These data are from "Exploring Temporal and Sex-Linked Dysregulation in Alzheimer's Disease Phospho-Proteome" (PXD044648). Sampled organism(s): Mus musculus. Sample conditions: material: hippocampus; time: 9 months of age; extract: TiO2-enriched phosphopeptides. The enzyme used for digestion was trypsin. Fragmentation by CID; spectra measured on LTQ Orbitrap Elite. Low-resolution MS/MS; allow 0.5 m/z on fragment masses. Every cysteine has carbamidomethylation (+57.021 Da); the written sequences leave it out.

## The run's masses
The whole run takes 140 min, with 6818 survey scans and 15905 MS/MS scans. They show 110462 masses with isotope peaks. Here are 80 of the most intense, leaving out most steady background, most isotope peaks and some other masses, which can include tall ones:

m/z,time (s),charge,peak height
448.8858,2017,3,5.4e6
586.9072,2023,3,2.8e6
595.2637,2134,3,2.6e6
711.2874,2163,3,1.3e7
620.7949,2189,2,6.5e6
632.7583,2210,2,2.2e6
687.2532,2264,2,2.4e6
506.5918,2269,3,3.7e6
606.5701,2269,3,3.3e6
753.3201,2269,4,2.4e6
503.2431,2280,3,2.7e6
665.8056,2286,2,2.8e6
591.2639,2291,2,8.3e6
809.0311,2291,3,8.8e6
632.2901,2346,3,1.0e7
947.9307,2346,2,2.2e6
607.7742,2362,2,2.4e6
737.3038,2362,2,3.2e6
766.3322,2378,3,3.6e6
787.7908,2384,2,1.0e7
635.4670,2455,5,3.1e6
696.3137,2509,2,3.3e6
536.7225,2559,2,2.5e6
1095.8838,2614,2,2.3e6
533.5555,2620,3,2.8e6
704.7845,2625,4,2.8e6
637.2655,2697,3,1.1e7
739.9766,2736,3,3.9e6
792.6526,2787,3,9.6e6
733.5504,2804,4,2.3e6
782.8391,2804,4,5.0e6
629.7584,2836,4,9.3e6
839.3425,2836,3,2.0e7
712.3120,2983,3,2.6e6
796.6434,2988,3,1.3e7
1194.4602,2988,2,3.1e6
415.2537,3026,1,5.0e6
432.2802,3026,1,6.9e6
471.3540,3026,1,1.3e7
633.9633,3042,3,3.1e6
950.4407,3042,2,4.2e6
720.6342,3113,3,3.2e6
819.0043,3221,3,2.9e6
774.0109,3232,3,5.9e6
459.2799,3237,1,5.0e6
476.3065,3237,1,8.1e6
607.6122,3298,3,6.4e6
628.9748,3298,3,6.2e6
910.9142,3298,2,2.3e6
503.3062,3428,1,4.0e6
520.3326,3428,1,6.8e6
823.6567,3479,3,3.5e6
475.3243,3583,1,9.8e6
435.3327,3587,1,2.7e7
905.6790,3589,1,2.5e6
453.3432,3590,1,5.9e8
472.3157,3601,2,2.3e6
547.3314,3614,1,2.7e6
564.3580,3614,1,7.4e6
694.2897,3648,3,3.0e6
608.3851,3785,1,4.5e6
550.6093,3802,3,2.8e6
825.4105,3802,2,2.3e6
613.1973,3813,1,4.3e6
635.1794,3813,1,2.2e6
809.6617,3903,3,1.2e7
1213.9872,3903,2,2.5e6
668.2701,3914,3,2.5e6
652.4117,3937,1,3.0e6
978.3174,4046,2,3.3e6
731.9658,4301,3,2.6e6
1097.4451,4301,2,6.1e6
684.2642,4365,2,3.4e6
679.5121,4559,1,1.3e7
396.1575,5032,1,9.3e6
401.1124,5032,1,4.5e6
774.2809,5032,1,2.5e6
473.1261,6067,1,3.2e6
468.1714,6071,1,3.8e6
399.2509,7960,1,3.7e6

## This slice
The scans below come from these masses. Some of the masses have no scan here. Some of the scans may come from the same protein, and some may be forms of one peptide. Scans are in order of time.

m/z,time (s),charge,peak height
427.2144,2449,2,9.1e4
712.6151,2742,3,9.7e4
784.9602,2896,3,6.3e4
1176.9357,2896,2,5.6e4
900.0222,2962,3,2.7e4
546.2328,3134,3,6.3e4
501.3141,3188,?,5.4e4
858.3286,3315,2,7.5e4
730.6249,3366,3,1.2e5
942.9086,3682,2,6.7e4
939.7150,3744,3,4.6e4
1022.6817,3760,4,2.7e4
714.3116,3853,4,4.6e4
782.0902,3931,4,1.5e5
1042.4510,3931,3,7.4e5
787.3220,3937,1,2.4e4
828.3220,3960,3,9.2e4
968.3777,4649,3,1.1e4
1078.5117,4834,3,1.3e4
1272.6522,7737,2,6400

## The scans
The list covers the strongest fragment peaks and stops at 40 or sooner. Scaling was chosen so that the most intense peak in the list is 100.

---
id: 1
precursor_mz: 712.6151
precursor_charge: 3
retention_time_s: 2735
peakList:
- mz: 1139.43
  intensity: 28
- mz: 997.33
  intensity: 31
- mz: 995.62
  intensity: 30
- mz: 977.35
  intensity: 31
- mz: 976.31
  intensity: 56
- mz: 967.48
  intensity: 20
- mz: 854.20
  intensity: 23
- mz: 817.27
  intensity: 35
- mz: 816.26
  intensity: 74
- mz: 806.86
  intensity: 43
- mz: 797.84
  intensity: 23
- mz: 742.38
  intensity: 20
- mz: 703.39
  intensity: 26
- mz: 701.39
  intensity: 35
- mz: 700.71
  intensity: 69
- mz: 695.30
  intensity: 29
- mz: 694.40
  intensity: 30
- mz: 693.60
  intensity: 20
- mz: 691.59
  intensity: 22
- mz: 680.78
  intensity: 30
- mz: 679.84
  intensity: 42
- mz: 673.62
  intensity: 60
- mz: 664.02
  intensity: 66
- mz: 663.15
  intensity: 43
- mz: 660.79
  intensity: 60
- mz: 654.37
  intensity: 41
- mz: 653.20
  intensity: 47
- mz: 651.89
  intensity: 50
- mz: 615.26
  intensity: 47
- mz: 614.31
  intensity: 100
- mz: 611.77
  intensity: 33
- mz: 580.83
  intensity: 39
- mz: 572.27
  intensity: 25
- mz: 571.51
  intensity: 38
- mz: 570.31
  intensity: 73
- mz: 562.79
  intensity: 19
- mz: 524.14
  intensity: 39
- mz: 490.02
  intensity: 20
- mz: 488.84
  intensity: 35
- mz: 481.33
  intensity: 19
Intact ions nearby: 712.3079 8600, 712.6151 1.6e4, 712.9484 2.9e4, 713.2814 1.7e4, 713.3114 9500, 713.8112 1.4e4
Suggested sequence: TTRS(ph)PDTSAYCYETM(ox)EK
Reliability: 60%
Lower-ranked matches: TTRSPDT(ph)SAYCYETM(ox)EK 15%; TTRSPDTS(ph)AYCYETM(ox)EK 10%
These differ only in where the modification sits.
Source protein: Microtubule-associated protein 1B (Map1b, P14873), if the peptide is right
Peak annotations, assuming the first: y4 524.14 | y8++ 570.31 | b10++ 580.83 | b11-H3PO4++ 611.77 | y5 653.20 | b11++ 660.79 | p-H3PO4+++ 679.84 | b12-H3PO4++ 693.60 | b12++ 742.38 | b13-H2O++ 797.84 | b13++ 806.86 | y6 816.26 | y6 13C 817.27 | y15++ 967.48 | y7 976.31 | y7 13C 977.35 | b16++ 995.62 | b9 997.33 | y8 1139.43

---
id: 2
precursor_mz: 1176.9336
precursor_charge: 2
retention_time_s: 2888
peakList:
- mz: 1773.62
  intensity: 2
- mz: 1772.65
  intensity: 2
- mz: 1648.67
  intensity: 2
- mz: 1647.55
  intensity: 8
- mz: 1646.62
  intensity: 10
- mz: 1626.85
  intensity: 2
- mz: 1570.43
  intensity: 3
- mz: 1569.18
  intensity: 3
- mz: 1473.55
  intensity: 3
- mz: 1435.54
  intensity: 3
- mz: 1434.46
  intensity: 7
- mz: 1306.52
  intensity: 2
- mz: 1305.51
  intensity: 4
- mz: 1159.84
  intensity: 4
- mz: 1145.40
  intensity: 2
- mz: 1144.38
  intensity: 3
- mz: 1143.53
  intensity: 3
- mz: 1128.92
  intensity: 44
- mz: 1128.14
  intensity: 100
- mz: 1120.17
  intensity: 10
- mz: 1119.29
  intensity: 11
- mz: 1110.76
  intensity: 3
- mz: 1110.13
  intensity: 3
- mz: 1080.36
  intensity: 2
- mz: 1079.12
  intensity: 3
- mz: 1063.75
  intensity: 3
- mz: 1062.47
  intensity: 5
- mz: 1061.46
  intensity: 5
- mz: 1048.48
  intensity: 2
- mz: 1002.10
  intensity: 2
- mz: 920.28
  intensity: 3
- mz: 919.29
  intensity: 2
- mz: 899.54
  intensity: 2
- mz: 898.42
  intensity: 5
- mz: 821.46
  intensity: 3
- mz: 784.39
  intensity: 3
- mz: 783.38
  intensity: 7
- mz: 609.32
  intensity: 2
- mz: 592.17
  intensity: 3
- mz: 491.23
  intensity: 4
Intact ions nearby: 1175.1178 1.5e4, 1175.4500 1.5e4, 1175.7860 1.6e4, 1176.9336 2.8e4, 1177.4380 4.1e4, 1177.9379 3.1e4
Suggested sequence: PENAAGS(ph)PDEEDYDYESQEK
Reliability: 99%
Source protein: Microtubule-associated protein 1B (Map1b, P14873)
Peak annotations: y4 491.23 | b7-H3PO4 609.32 | y6 783.38 | y6 13C 784.39 | b9-H3PO4 821.46 | y7 898.42 | y7 13C 899.54 | b9 919.29 | b10 1048.48 | y8 1061.46 | y19-H2O++ 1119.29 | p-H3PO4++ 1128.14 | y10 1305.51 | y10 13C 1306.52 | y11 1434.46 | y11 13C 1435.54 | b14 1570.43 | y13 1646.62 | y13 13C 1647.55 | y15-H3PO4 1772.65 | y15-H3PO4 13C 1773.62

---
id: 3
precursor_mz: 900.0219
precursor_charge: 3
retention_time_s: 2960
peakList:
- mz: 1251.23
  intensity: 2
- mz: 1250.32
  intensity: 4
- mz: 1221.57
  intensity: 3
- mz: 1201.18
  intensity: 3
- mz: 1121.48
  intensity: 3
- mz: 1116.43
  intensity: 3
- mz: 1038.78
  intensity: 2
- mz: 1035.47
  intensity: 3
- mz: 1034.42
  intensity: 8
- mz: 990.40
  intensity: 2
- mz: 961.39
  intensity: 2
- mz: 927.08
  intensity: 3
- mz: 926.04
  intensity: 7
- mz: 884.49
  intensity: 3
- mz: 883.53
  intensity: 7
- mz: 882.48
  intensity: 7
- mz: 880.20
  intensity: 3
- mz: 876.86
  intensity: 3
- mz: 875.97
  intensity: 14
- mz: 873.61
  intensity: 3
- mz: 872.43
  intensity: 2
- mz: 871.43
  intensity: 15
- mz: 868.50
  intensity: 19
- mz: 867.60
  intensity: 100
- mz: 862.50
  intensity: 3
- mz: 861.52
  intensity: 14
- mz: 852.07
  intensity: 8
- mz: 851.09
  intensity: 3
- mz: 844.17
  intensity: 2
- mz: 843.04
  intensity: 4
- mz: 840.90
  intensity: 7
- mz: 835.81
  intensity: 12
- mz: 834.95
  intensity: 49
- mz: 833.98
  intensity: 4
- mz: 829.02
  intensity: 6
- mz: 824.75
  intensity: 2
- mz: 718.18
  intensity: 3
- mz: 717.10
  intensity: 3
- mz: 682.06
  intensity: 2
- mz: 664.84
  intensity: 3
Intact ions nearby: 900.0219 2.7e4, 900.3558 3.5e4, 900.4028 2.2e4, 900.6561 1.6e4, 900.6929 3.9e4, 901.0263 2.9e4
Suggested sequence: KAGPLGGS(ph)S(ph)YEEEEEEEGGGGGERK
Reliability: 55%
Lower-ranked matches: KAGPLGGS(ph)SY(ph)EEEEEEEGGGGGERK 20%; KAGPLGGSS(ph)Y(ph)EEEEEEEGGGGGERK 15%
These differ only in where the modification sits.
Source protein: Nectin-1 (Nectin1, Q9JKF6)
Peak annotations, assuming the first: p-H3PO4+++ 867.60 | y20++ 1116.43 | y23-H3PO4++ 1201.18 | y22++ 1221.57

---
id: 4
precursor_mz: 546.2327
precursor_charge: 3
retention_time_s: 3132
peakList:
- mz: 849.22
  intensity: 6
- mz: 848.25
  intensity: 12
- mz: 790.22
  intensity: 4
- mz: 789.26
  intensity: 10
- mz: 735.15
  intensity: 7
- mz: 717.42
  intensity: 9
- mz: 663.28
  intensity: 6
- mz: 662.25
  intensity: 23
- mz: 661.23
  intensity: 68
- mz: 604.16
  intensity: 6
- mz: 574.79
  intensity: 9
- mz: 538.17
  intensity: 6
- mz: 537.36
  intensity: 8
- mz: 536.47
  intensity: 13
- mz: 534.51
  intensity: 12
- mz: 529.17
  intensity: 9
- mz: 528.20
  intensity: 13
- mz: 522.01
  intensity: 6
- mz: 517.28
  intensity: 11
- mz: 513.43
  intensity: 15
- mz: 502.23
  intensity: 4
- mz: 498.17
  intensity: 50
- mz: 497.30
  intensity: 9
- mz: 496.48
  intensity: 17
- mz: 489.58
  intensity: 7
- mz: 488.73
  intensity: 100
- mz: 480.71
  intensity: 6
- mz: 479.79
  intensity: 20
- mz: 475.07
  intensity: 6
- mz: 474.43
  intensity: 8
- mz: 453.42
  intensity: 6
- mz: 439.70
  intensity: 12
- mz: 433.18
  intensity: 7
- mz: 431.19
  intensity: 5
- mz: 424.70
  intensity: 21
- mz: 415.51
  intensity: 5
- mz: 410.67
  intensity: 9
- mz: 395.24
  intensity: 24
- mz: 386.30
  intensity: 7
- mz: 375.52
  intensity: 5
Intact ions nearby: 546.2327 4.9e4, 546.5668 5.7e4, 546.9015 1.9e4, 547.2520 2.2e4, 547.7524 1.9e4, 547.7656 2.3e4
Suggested sequence: S(ph)HSLDDLQGDADVGK
Reliability: 65%
Lower-ranked matches: SHS(ph)LDDLQGDADVGK 30%
These differ only in where the modification sits.
Source protein: SAM and SH3 domain-containing protein 1 (Sash1, P59808)
Peak annotations, assuming the first: b7-H3PO4++ 375.52 | y8++ 395.24 | b7++ 424.70 | b8-H3PO4++ 439.70 | b8-H2O++ 479.79 | b8++ 488.73 | b9++ 517.28 | b10++ 574.79 | y6 604.16 | y7 661.23 | y7 13C 662.25 | b13++ 717.42 | b6 735.15 | y8 789.26 | y8 13C 790.22 | b7 848.25 | b7 13C 849.22

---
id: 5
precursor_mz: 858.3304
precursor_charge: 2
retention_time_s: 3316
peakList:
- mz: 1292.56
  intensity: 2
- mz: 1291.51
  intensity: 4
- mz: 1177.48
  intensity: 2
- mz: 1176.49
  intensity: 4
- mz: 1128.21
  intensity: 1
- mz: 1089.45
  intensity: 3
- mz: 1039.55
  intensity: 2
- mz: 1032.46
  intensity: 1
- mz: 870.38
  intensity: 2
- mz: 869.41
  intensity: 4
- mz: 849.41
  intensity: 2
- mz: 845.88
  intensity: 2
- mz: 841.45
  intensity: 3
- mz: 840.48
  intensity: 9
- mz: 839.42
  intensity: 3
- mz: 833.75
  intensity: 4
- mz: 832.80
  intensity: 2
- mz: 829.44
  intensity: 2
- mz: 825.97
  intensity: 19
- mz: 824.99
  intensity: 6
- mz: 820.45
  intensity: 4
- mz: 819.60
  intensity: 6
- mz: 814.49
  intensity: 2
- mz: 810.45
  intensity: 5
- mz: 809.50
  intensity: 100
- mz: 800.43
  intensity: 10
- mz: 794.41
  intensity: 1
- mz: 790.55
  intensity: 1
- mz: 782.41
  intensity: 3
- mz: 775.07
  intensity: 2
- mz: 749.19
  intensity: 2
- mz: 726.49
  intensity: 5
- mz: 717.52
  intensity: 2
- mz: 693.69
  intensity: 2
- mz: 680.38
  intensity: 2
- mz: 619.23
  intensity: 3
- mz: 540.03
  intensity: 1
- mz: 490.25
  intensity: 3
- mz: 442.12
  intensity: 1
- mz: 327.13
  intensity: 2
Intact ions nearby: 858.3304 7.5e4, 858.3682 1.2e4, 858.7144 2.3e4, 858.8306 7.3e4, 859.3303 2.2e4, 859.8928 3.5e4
Suggested sequence: S(ph)PCDSGYSYETIEK
Reliability: 99%
Source protein: Microtubule-associated protein 1B (Map1b, P14873)
Peak annotations: b3-H3PO4 327.13 | b4-H3PO4 442.12 | y4 490.25 | b4 540.03 | y5 619.23 | y12++ 726.49 | b7-H3PO4 749.19 | y6 782.41 | p-H3PO4++ 809.50 | y7 869.41 | y7 13C 870.38 | y9 1089.45 | y10 1176.49 | y10 13C 1177.48 | y11 1291.51 | y11 13C 1292.56

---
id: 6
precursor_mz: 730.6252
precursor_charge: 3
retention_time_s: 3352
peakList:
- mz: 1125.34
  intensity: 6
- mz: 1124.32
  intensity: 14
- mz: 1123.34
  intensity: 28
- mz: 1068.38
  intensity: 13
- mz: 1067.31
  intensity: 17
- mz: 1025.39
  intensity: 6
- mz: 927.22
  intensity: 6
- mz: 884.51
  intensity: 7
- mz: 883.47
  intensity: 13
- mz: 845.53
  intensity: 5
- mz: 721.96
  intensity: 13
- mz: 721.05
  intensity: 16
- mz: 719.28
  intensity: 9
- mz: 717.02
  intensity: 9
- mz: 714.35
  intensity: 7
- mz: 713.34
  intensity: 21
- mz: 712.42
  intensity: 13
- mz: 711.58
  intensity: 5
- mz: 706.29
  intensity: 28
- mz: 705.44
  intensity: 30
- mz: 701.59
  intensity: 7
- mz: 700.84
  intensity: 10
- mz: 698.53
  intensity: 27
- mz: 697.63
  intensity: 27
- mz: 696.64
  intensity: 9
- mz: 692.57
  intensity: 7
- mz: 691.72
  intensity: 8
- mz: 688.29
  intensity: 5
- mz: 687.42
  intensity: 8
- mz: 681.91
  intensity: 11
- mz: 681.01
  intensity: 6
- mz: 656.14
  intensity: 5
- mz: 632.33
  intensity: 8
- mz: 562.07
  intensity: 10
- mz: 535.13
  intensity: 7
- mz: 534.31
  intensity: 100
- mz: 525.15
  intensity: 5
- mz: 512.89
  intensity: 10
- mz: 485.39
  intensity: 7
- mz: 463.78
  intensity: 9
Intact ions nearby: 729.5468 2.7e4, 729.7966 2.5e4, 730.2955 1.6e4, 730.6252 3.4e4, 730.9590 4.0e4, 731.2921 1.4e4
Suggested sequence: ASLS(ph)PM(ox)DEPVPDSES(ph)PVEK
Reliability: 55%
Lower-ranked matches: ASLS(ph)PM(ox)DEPVPDS(ph)ESPVEK 15%; AS(ph)LSPM(ox)DEPVPDSES(ph)PVEK 15%
These differ only in where the modification sits.
Source protein: Microtubule-associated protein 1B (Map1b, P14873)
Peak annotations, assuming the first: b9-H3PO4++ 463.78 | y9-H3PO4++ 485.39 | b9++ 512.89 | y9++ 534.31 | b11-H3PO4++ or b10++ 562.07 | y11++ 632.33 | y12++ 696.64 | y13-H3PO4++ 705.44 | b8 927.22 | b10-H3PO4 1025.39 | y9 1067.31 | y9 13C 1068.38 | b10 1123.34 | b10 13C 1124.32

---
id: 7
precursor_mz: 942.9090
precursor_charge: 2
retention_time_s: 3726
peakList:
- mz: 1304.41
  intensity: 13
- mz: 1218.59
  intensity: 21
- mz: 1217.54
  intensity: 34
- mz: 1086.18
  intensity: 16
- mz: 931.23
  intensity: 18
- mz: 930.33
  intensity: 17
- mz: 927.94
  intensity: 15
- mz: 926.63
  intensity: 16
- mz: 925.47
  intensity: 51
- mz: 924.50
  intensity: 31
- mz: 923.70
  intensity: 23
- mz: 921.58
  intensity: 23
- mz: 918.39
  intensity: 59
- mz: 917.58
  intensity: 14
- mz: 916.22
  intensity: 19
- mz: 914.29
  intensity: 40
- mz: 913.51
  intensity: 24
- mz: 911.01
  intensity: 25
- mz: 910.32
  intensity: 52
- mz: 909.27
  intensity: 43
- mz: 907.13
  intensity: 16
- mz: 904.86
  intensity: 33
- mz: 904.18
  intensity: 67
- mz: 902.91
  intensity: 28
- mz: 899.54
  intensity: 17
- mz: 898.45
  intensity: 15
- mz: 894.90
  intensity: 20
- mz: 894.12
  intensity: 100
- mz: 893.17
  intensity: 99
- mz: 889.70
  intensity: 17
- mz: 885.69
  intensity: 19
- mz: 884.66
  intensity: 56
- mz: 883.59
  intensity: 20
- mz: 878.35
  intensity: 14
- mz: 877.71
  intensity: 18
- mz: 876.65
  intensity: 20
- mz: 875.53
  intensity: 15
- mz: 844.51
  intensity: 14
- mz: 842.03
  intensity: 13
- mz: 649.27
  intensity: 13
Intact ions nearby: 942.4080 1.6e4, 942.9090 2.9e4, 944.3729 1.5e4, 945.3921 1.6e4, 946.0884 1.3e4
Suggested sequence: S(ph)PSDLSPESPVLSS(ph)PPK as its M+1 isotope
Reliability: 45%
Lower-ranked matches: S(ph)PSDLSPESPVLS(ph)SPPK as its M+1 isotope 10%
These differ only in where the modification sits.
Source protein: Stathmin-3 (Stmn3, O70166), if the peptide is right
Peak annotations, assuming the first: b6-H2O 649.27 | y8 904.18 | y11 1217.54 | y11 13C 1218.59 | y12 1304.41

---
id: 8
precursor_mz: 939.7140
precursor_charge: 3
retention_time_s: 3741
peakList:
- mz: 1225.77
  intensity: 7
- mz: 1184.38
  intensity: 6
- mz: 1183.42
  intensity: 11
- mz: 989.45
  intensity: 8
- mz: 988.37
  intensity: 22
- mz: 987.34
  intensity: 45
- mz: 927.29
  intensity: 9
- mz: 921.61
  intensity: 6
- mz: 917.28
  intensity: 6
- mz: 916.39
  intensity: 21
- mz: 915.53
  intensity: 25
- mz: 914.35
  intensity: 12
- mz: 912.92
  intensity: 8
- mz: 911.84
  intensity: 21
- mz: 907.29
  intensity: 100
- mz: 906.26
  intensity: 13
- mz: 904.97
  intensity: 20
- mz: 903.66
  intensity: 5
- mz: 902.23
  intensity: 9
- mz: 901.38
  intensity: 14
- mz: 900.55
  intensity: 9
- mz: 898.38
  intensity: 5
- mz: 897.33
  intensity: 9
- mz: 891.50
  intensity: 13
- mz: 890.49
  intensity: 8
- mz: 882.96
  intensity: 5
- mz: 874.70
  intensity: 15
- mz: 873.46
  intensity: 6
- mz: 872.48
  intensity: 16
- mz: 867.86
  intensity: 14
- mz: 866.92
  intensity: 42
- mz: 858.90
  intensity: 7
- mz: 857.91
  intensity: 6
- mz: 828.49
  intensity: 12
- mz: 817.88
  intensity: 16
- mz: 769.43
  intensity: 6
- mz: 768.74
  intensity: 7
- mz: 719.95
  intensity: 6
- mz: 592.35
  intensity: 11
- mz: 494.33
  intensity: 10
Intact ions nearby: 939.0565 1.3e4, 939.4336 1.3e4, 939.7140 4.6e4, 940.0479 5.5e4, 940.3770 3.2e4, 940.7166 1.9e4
Suggested sequence: DENERAS(ph)LS(ph)PMDEPVPDSESPVEK
Reliability: 60%
Source protein: Microtubule-associated protein 1B (Map1b, P14873), if the peptide is right
Peak annotations: y9++ 494.33 | y11++ 592.35 | b13-H3PO4++ 768.74 | b13++ 817.88 | y15++ 828.49 | y8 890.49 | b8-H3PO4 897.33 | b8-H3PO4 13C 898.38 | y23+++ 901.38 | p-H3PO4+++ 907.29 | y16++ 911.84 | b16-H3PO4++ or b15++ 915.53 | y9 987.34 | y9 13C 988.37 | y11 1183.42 | y11 13C 1184.38

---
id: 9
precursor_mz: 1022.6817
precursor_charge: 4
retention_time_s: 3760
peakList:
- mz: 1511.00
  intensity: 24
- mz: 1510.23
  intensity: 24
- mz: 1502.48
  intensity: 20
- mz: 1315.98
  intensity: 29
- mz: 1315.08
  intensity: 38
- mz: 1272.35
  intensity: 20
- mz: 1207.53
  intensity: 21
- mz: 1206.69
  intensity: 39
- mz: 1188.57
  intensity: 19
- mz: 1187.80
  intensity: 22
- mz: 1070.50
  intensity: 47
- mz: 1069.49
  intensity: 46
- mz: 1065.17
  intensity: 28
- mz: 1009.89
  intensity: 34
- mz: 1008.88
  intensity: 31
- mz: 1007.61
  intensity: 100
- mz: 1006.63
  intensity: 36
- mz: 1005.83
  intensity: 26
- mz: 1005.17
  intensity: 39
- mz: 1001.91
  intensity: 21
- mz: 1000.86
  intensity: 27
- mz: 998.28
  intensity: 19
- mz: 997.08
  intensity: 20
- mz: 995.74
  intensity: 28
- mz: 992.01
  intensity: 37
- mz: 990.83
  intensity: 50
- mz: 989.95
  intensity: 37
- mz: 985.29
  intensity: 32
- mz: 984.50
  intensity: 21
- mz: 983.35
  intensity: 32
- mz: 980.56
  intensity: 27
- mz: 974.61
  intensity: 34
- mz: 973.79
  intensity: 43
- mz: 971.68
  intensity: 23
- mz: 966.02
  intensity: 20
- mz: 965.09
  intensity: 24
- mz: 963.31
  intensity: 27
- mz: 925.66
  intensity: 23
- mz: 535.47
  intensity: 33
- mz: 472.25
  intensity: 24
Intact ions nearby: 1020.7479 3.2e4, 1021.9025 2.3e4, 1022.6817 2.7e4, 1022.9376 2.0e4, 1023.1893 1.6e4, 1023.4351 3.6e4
Suggested sequence: ETEVSKGSAES(ph)PDEGITTTEGEGECEQTPEELEPVEK
Reliability: 30%
Lower-ranked matches: ETEVS(ph)KGSAESPDEGITTTEGEGECEQTPEELEPVEK 5%; ETEVSKGS(ph)AESPDEGITTTEGEGECEQTPEELEPVEK 5%
These differ only in where the modification sits.
Source protein: Microtubule-associated protein 1B (Map1b, P14873), if the peptide is right
Peak annotations, assuming the first: y4 472.25 | y9++ 535.47 | y17++ 980.56 | b19++ 1000.86 | b20++ 1065.17 | y9 1069.49 | y21-H2O++ 1187.80 | b28++ 1510.23

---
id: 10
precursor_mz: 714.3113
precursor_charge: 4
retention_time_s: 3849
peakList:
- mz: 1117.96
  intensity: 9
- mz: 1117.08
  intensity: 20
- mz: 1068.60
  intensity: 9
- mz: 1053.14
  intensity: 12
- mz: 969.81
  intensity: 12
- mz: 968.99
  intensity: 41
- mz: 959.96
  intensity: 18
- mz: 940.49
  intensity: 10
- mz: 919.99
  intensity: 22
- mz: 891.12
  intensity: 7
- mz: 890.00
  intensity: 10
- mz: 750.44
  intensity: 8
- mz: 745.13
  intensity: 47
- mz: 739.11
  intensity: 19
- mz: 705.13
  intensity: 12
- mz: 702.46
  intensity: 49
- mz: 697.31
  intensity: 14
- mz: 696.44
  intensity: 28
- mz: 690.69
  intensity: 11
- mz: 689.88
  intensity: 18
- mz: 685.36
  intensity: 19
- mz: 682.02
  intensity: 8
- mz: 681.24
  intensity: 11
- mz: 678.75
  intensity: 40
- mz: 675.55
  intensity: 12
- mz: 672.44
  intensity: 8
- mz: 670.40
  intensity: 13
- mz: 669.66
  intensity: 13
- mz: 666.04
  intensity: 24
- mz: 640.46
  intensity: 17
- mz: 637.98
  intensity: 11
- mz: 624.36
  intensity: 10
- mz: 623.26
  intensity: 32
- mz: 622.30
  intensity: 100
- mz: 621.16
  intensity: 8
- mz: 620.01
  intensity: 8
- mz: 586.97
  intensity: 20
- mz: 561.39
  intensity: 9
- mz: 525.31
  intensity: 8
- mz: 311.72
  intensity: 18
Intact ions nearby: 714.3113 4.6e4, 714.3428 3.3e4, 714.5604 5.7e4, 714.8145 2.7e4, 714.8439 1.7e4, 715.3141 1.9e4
Suggested sequence: FPVREDLS(ph)DVTDEDT(ph)GPAQPPPPSK
Reliability: 55%
Lower-ranked matches: FPVREDLS(ph)DVT(ph)DEDTGPAQPPPPSK 20%; FPVREDLSDVT(ph)DEDT(ph)GPAQPPPPSK 10%
These differ only in where the modification sits.
Source protein: Rab-like protein 6 (Rabl6, Q5U3K5)
Peak annotations, assuming the first: y6++ 311.72 | y5 525.31 | b10++ 620.01 | b11-H3PO4++ 621.16 | y6 622.30 | y6 13C 623.26 | b11++ 670.40 | b12-H3PO4++ 678.75 | p-H3PO4++++ 689.88 | y7 750.44 | b16-H3PO4++ 919.99 | b15++ 940.49 | b16-H2O++ 959.96 | b16++ 968.99 | b18++ 1053.14 | b19++ 1117.08

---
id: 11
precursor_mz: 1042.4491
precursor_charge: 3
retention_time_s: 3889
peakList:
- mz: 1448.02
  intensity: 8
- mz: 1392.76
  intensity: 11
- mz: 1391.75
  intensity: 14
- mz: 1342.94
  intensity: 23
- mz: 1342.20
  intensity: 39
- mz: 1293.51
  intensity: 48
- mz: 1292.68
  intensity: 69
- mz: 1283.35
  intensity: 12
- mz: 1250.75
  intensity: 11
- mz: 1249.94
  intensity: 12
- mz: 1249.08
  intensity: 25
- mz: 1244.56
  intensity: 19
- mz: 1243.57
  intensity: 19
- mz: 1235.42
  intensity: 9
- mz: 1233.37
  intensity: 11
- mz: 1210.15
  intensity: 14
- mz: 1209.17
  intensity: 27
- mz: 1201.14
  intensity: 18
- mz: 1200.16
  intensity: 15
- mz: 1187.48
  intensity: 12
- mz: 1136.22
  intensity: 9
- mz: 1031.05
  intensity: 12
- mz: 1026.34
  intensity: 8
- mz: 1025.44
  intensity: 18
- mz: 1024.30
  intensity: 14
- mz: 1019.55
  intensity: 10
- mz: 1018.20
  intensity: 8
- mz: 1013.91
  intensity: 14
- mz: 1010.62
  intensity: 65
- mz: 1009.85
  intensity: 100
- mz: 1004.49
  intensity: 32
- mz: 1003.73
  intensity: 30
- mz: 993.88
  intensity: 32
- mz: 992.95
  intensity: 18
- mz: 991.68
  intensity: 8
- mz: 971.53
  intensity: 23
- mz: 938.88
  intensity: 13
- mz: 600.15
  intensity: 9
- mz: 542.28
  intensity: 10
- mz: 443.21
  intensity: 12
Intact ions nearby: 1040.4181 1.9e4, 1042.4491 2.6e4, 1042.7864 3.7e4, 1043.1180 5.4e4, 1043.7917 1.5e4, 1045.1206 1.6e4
Suggested sequence: TLEVVSPSQSVTGSAGHT(ph)PYYQS(ph)PTDEK
Reliability: 15%
Lower-ranked matches: TLEVVSPS(ph)QSVTGSAGHTPYYQS(ph)PTDEK 15%; TLEVVSPSQS(ph)VTGSAGHTPYYQS(ph)PTDEK 10%; TLEVVS(ph)PSQSVTGSAGHTPYYQS(ph)PTDEK 10%
These differ only in where the modification sits.
Source protein: Microtubule-associated protein 1B (Map1b, P14873), if the peptide is right
Peak annotations, assuming the first: b4 443.21 | b5 542.28 | p-H3PO4+++ 1009.85 | b20-H2O++ 1031.05 | y23-H3PO4++ 1243.57 | y22++ 1249.08 | y23++ 1292.68 | y24++ 1342.20 | y25-H3PO4++ 1342.94 | y25++ 1391.75

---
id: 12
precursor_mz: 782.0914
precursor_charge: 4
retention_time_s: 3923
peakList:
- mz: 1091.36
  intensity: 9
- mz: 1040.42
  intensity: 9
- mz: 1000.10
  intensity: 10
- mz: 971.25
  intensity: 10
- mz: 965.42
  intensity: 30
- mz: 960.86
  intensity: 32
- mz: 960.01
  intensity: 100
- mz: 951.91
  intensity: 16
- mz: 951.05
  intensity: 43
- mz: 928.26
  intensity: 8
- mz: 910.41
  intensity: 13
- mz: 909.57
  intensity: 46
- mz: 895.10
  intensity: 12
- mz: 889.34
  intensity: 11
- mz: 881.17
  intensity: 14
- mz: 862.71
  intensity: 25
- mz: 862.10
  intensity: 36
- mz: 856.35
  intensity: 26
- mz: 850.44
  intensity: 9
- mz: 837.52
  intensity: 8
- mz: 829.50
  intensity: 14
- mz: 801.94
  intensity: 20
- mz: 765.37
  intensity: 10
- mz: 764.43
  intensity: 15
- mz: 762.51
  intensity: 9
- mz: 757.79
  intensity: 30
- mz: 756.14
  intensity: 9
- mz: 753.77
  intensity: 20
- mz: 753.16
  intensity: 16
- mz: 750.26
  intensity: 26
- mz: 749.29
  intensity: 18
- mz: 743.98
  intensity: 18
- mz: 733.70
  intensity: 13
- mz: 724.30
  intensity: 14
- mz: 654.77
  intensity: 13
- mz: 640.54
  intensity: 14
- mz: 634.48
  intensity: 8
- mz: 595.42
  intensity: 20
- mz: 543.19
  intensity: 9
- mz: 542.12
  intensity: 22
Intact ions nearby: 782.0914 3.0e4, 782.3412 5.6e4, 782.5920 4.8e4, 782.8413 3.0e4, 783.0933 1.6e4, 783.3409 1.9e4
Suggested sequence: TLEVVS(ph)PSQSVTGSAGHTPYYQS(ph)PTDEK
Reliability: 55%
Lower-ranked matches: TLEVVSPS(ph)QSVTGSAGHTPYYQS(ph)PTDEK 10%; TLEVVS(ph)PSQSVTGSAGHTPYYQSPT(ph)DEK 5%
These differ only in where the modification sits.
Source protein: Microtubule-associated protein 1B (Map1b, P14873), if the peptide is right
Peak annotations, assuming the first: y6 756.14 | p-H3PO4++++ 757.79 | b15++ 762.51 | y13++ 801.94 | y14++ 837.52 | y23+++ 862.10 | y15++ 881.17 | y16++ or b19-H3PO4++ 909.57 | y25+++ 928.26 | y17++ 960.01

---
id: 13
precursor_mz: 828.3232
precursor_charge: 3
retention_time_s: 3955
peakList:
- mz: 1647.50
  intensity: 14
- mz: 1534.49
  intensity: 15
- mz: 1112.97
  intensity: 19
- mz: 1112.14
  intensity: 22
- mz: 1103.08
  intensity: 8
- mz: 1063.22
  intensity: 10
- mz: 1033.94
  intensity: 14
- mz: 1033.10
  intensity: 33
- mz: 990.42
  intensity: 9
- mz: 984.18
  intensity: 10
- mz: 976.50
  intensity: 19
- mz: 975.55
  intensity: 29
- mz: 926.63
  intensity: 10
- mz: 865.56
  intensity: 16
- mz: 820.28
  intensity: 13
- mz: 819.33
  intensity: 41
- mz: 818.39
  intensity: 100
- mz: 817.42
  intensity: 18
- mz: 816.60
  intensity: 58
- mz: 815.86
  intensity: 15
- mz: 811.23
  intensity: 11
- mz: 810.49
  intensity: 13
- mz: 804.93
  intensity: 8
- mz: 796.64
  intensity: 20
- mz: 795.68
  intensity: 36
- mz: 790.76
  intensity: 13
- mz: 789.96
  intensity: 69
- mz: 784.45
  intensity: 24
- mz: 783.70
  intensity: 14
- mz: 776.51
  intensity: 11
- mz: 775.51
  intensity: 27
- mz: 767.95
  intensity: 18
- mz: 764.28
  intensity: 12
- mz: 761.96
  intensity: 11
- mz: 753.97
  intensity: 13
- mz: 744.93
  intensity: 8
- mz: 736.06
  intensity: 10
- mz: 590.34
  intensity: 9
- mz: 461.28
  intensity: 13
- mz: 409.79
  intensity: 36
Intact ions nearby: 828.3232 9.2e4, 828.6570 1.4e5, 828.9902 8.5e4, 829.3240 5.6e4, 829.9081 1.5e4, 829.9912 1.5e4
Suggested sequence: EMGTDGYSDS(ph)EHYLPMEGQTR
Reliability: 65%
Lower-ranked matches: EMGTDGYS(ph)DSEHYLPMEGQTR 25%
These differ only in where the modification sits.
Source protein: Voltage-dependent P/Q-type calcium channel subunit alpha-1A (Cacna1a, P97445)
Peak annotations, assuming the first: y7++ 409.79 | y4 461.28 | y5 590.34 | y12++ 764.28 | b13-H2O++ 767.95 | b14-H3PO4++ 784.45 | p-H3PO4+++ 795.68 | y14-H3PO4++ 816.60 | y7 818.39 | y7 13C 819.33 | y14++ 865.56 | y16-H3PO4++ 926.63 | y16++ 975.55 | y17-H3PO4++ 984.18 | y17++ 1033.10 | y19-H3PO4++ 1063.22 | y19-H2O++ 1103.08 | y19++ 1112.14 | b13-H2O 1534.49 | b14-H2O 1647.50

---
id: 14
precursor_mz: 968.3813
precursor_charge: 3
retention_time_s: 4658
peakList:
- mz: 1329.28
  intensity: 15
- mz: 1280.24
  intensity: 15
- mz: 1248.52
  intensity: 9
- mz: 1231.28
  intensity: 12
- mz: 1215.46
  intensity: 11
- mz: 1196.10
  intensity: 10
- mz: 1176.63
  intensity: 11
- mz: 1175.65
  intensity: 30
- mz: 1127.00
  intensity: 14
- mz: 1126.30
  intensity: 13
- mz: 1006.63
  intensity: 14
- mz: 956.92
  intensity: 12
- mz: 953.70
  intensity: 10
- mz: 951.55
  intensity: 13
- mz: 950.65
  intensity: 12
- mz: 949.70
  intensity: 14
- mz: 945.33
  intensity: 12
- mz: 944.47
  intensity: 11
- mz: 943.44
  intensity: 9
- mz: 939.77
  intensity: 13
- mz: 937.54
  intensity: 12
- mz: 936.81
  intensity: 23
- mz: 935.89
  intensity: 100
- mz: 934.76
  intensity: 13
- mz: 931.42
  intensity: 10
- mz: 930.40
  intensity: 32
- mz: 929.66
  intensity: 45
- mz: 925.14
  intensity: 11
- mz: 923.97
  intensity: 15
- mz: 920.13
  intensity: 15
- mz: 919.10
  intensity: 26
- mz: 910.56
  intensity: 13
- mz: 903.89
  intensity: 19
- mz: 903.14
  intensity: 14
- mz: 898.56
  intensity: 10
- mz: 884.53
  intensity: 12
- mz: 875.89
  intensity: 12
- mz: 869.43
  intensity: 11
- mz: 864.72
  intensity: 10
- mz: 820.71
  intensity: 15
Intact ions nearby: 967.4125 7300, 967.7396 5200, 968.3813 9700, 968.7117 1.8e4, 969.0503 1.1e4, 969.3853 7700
Suggested sequence: DVMSDETNNEETES(ph)PSQEFVNIT(ph)K
Reliability: 15%
Lower-ranked matches: DVMS(ph)DETNNEETESPSQEFVNIT(ph)K 10%; DVMS(ph)DETNNEETES(ph)PSQEFVNITK 10%; DVMSDETNNEETES(ph)PS(ph)QEFVNITK 5%
These differ only in where the modification sits.
Source protein: Microtubule-associated protein 1B (Map1b, P14873), if the peptide is right
Peak annotations, assuming the first: y7 930.40 | y7 13C 931.42 | p-H3PO4+++ 935.89 | y15++ 949.70

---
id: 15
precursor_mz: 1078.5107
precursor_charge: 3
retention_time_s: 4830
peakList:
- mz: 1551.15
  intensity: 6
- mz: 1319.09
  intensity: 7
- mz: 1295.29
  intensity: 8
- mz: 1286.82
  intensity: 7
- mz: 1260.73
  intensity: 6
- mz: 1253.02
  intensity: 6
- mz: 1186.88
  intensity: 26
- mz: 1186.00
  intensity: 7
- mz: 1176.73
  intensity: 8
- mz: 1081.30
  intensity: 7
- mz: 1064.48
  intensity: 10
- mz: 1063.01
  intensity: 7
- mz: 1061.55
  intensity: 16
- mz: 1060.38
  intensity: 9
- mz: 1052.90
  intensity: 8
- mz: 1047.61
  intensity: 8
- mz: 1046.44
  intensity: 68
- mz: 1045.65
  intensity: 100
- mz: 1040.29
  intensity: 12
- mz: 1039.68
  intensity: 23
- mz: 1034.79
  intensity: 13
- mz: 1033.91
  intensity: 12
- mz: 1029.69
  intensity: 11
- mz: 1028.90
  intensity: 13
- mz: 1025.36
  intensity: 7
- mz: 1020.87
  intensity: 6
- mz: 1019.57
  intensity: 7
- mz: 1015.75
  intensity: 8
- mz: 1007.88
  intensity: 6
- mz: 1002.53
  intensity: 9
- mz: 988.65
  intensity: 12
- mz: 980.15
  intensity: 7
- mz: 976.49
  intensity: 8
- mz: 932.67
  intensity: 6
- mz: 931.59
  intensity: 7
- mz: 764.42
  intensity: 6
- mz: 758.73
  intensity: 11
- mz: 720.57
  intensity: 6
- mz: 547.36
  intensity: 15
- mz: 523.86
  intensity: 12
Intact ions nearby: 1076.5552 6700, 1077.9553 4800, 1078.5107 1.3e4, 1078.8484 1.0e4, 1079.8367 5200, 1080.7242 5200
Suggested sequence: unassigned

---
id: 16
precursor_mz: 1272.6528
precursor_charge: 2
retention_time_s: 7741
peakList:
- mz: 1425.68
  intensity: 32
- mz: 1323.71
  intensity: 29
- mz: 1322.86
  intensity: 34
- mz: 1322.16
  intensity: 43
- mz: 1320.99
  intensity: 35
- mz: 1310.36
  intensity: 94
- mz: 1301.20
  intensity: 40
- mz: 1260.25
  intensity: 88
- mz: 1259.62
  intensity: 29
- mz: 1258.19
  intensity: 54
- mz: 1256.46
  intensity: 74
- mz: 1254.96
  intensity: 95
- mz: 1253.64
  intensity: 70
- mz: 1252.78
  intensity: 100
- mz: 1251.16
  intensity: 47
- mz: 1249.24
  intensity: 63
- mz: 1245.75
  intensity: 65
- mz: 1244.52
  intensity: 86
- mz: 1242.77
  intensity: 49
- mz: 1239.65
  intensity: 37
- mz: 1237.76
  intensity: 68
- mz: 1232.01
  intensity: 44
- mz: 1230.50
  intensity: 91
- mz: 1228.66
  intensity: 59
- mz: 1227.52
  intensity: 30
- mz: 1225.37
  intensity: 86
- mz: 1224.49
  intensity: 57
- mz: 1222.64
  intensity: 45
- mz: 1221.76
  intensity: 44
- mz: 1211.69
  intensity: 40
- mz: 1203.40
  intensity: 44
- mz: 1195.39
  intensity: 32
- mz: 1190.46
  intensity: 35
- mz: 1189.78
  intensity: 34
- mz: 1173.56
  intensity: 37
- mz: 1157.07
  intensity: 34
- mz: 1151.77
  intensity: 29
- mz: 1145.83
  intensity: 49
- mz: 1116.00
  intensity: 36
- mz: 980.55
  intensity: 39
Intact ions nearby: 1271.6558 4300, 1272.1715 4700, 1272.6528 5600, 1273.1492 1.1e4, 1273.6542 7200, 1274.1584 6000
Suggested sequence: FSSWIGGSILASLGTFQQMWISK
Reliability: 60%
Lower-ranked matches: SSDSFLSLSM(ox)RAQLGAKSELMLR as its M+1 isotope 5%
Different peptides fit this precursor.
Source protein: Actin-like protein 6A (Actl6a, Q9Z2N8), if the peptide is right
Peak annotations, assuming the first: y12 1425.68

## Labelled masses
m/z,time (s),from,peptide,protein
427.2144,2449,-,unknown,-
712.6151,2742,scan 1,TTRS(ph)PDTSAYCYETM(ox)EK (uncertain),"Map1b, if the peptide is right"
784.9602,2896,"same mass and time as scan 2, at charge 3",PENAAGS(ph)PDEEDYDYESQEK,Map1b
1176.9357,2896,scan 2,PENAAGS(ph)PDEEDYDYESQEK,Map1b
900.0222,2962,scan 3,KAGPLGGS(ph)S(ph)YEEEEEEEGGGGGERK (site uncertain),Nectin1
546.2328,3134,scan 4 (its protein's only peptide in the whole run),S(ph)HSLDDLQGDADVGK (site uncertain),Sash1 (rests on one peptide)
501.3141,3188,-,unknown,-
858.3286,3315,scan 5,S(ph)PCDSGYSYETIEK,Map1b
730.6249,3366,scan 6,ASLS(ph)PM(ox)DEPVPDSES(ph)PVEK (site uncertain),Map1b
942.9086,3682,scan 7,S(ph)PSDLSPESPVLSS(ph)PPK as its M+1 isotope (only a guess),"Stmn3, if the peptide is right"
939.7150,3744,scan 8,DENERAS(ph)LS(ph)PMDEPVPDSESPVEK (uncertain),"Map1b, if the peptide is right"
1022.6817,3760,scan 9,ETEVSKGSAES(ph)PDEGITTTEGEGECEQTPEELEPVEK (only a guess),"Map1b, if the peptide is right"
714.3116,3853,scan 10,FPVREDLS(ph)DVTDEDT(ph)GPAQPPPPSK (site uncertain),Rabl6
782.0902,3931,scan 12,TLEVVS(ph)PSQSVTGSAGHTPYYQS(ph)PTDEK (uncertain),"Map1b, if the peptide is right"
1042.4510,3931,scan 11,TLEVVSPSQSVTGSAGHT(ph)PYYQS(ph)PTDEK (only a guess),"Map1b, if the peptide is right"
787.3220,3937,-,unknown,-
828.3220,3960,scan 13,EMGTDGYSDS(ph)EHYLPMEGQTR (site uncertain),Cacna1a
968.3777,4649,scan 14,DVMSDETNNEETES(ph)PSQEFVNIT(ph)K (only a guess),"Map1b, if the peptide is right"
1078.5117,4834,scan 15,unknown,-
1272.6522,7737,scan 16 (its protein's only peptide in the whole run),FSSWIGGSILASLGTFQQMWISK (uncertain),"Actl6a, if the peptide is right (rests on one peptide)"

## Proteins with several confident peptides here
- Scans 2, 5 and 6: 3 peptides of Microtubule-associated protein 1B (Map1b, P14873). These scans cover residues 1370-1388, 1871-1890 and 1911-1924 of its 2464 residues. Scans 1, 8, 9, 11, 12 and 14 may belong here too.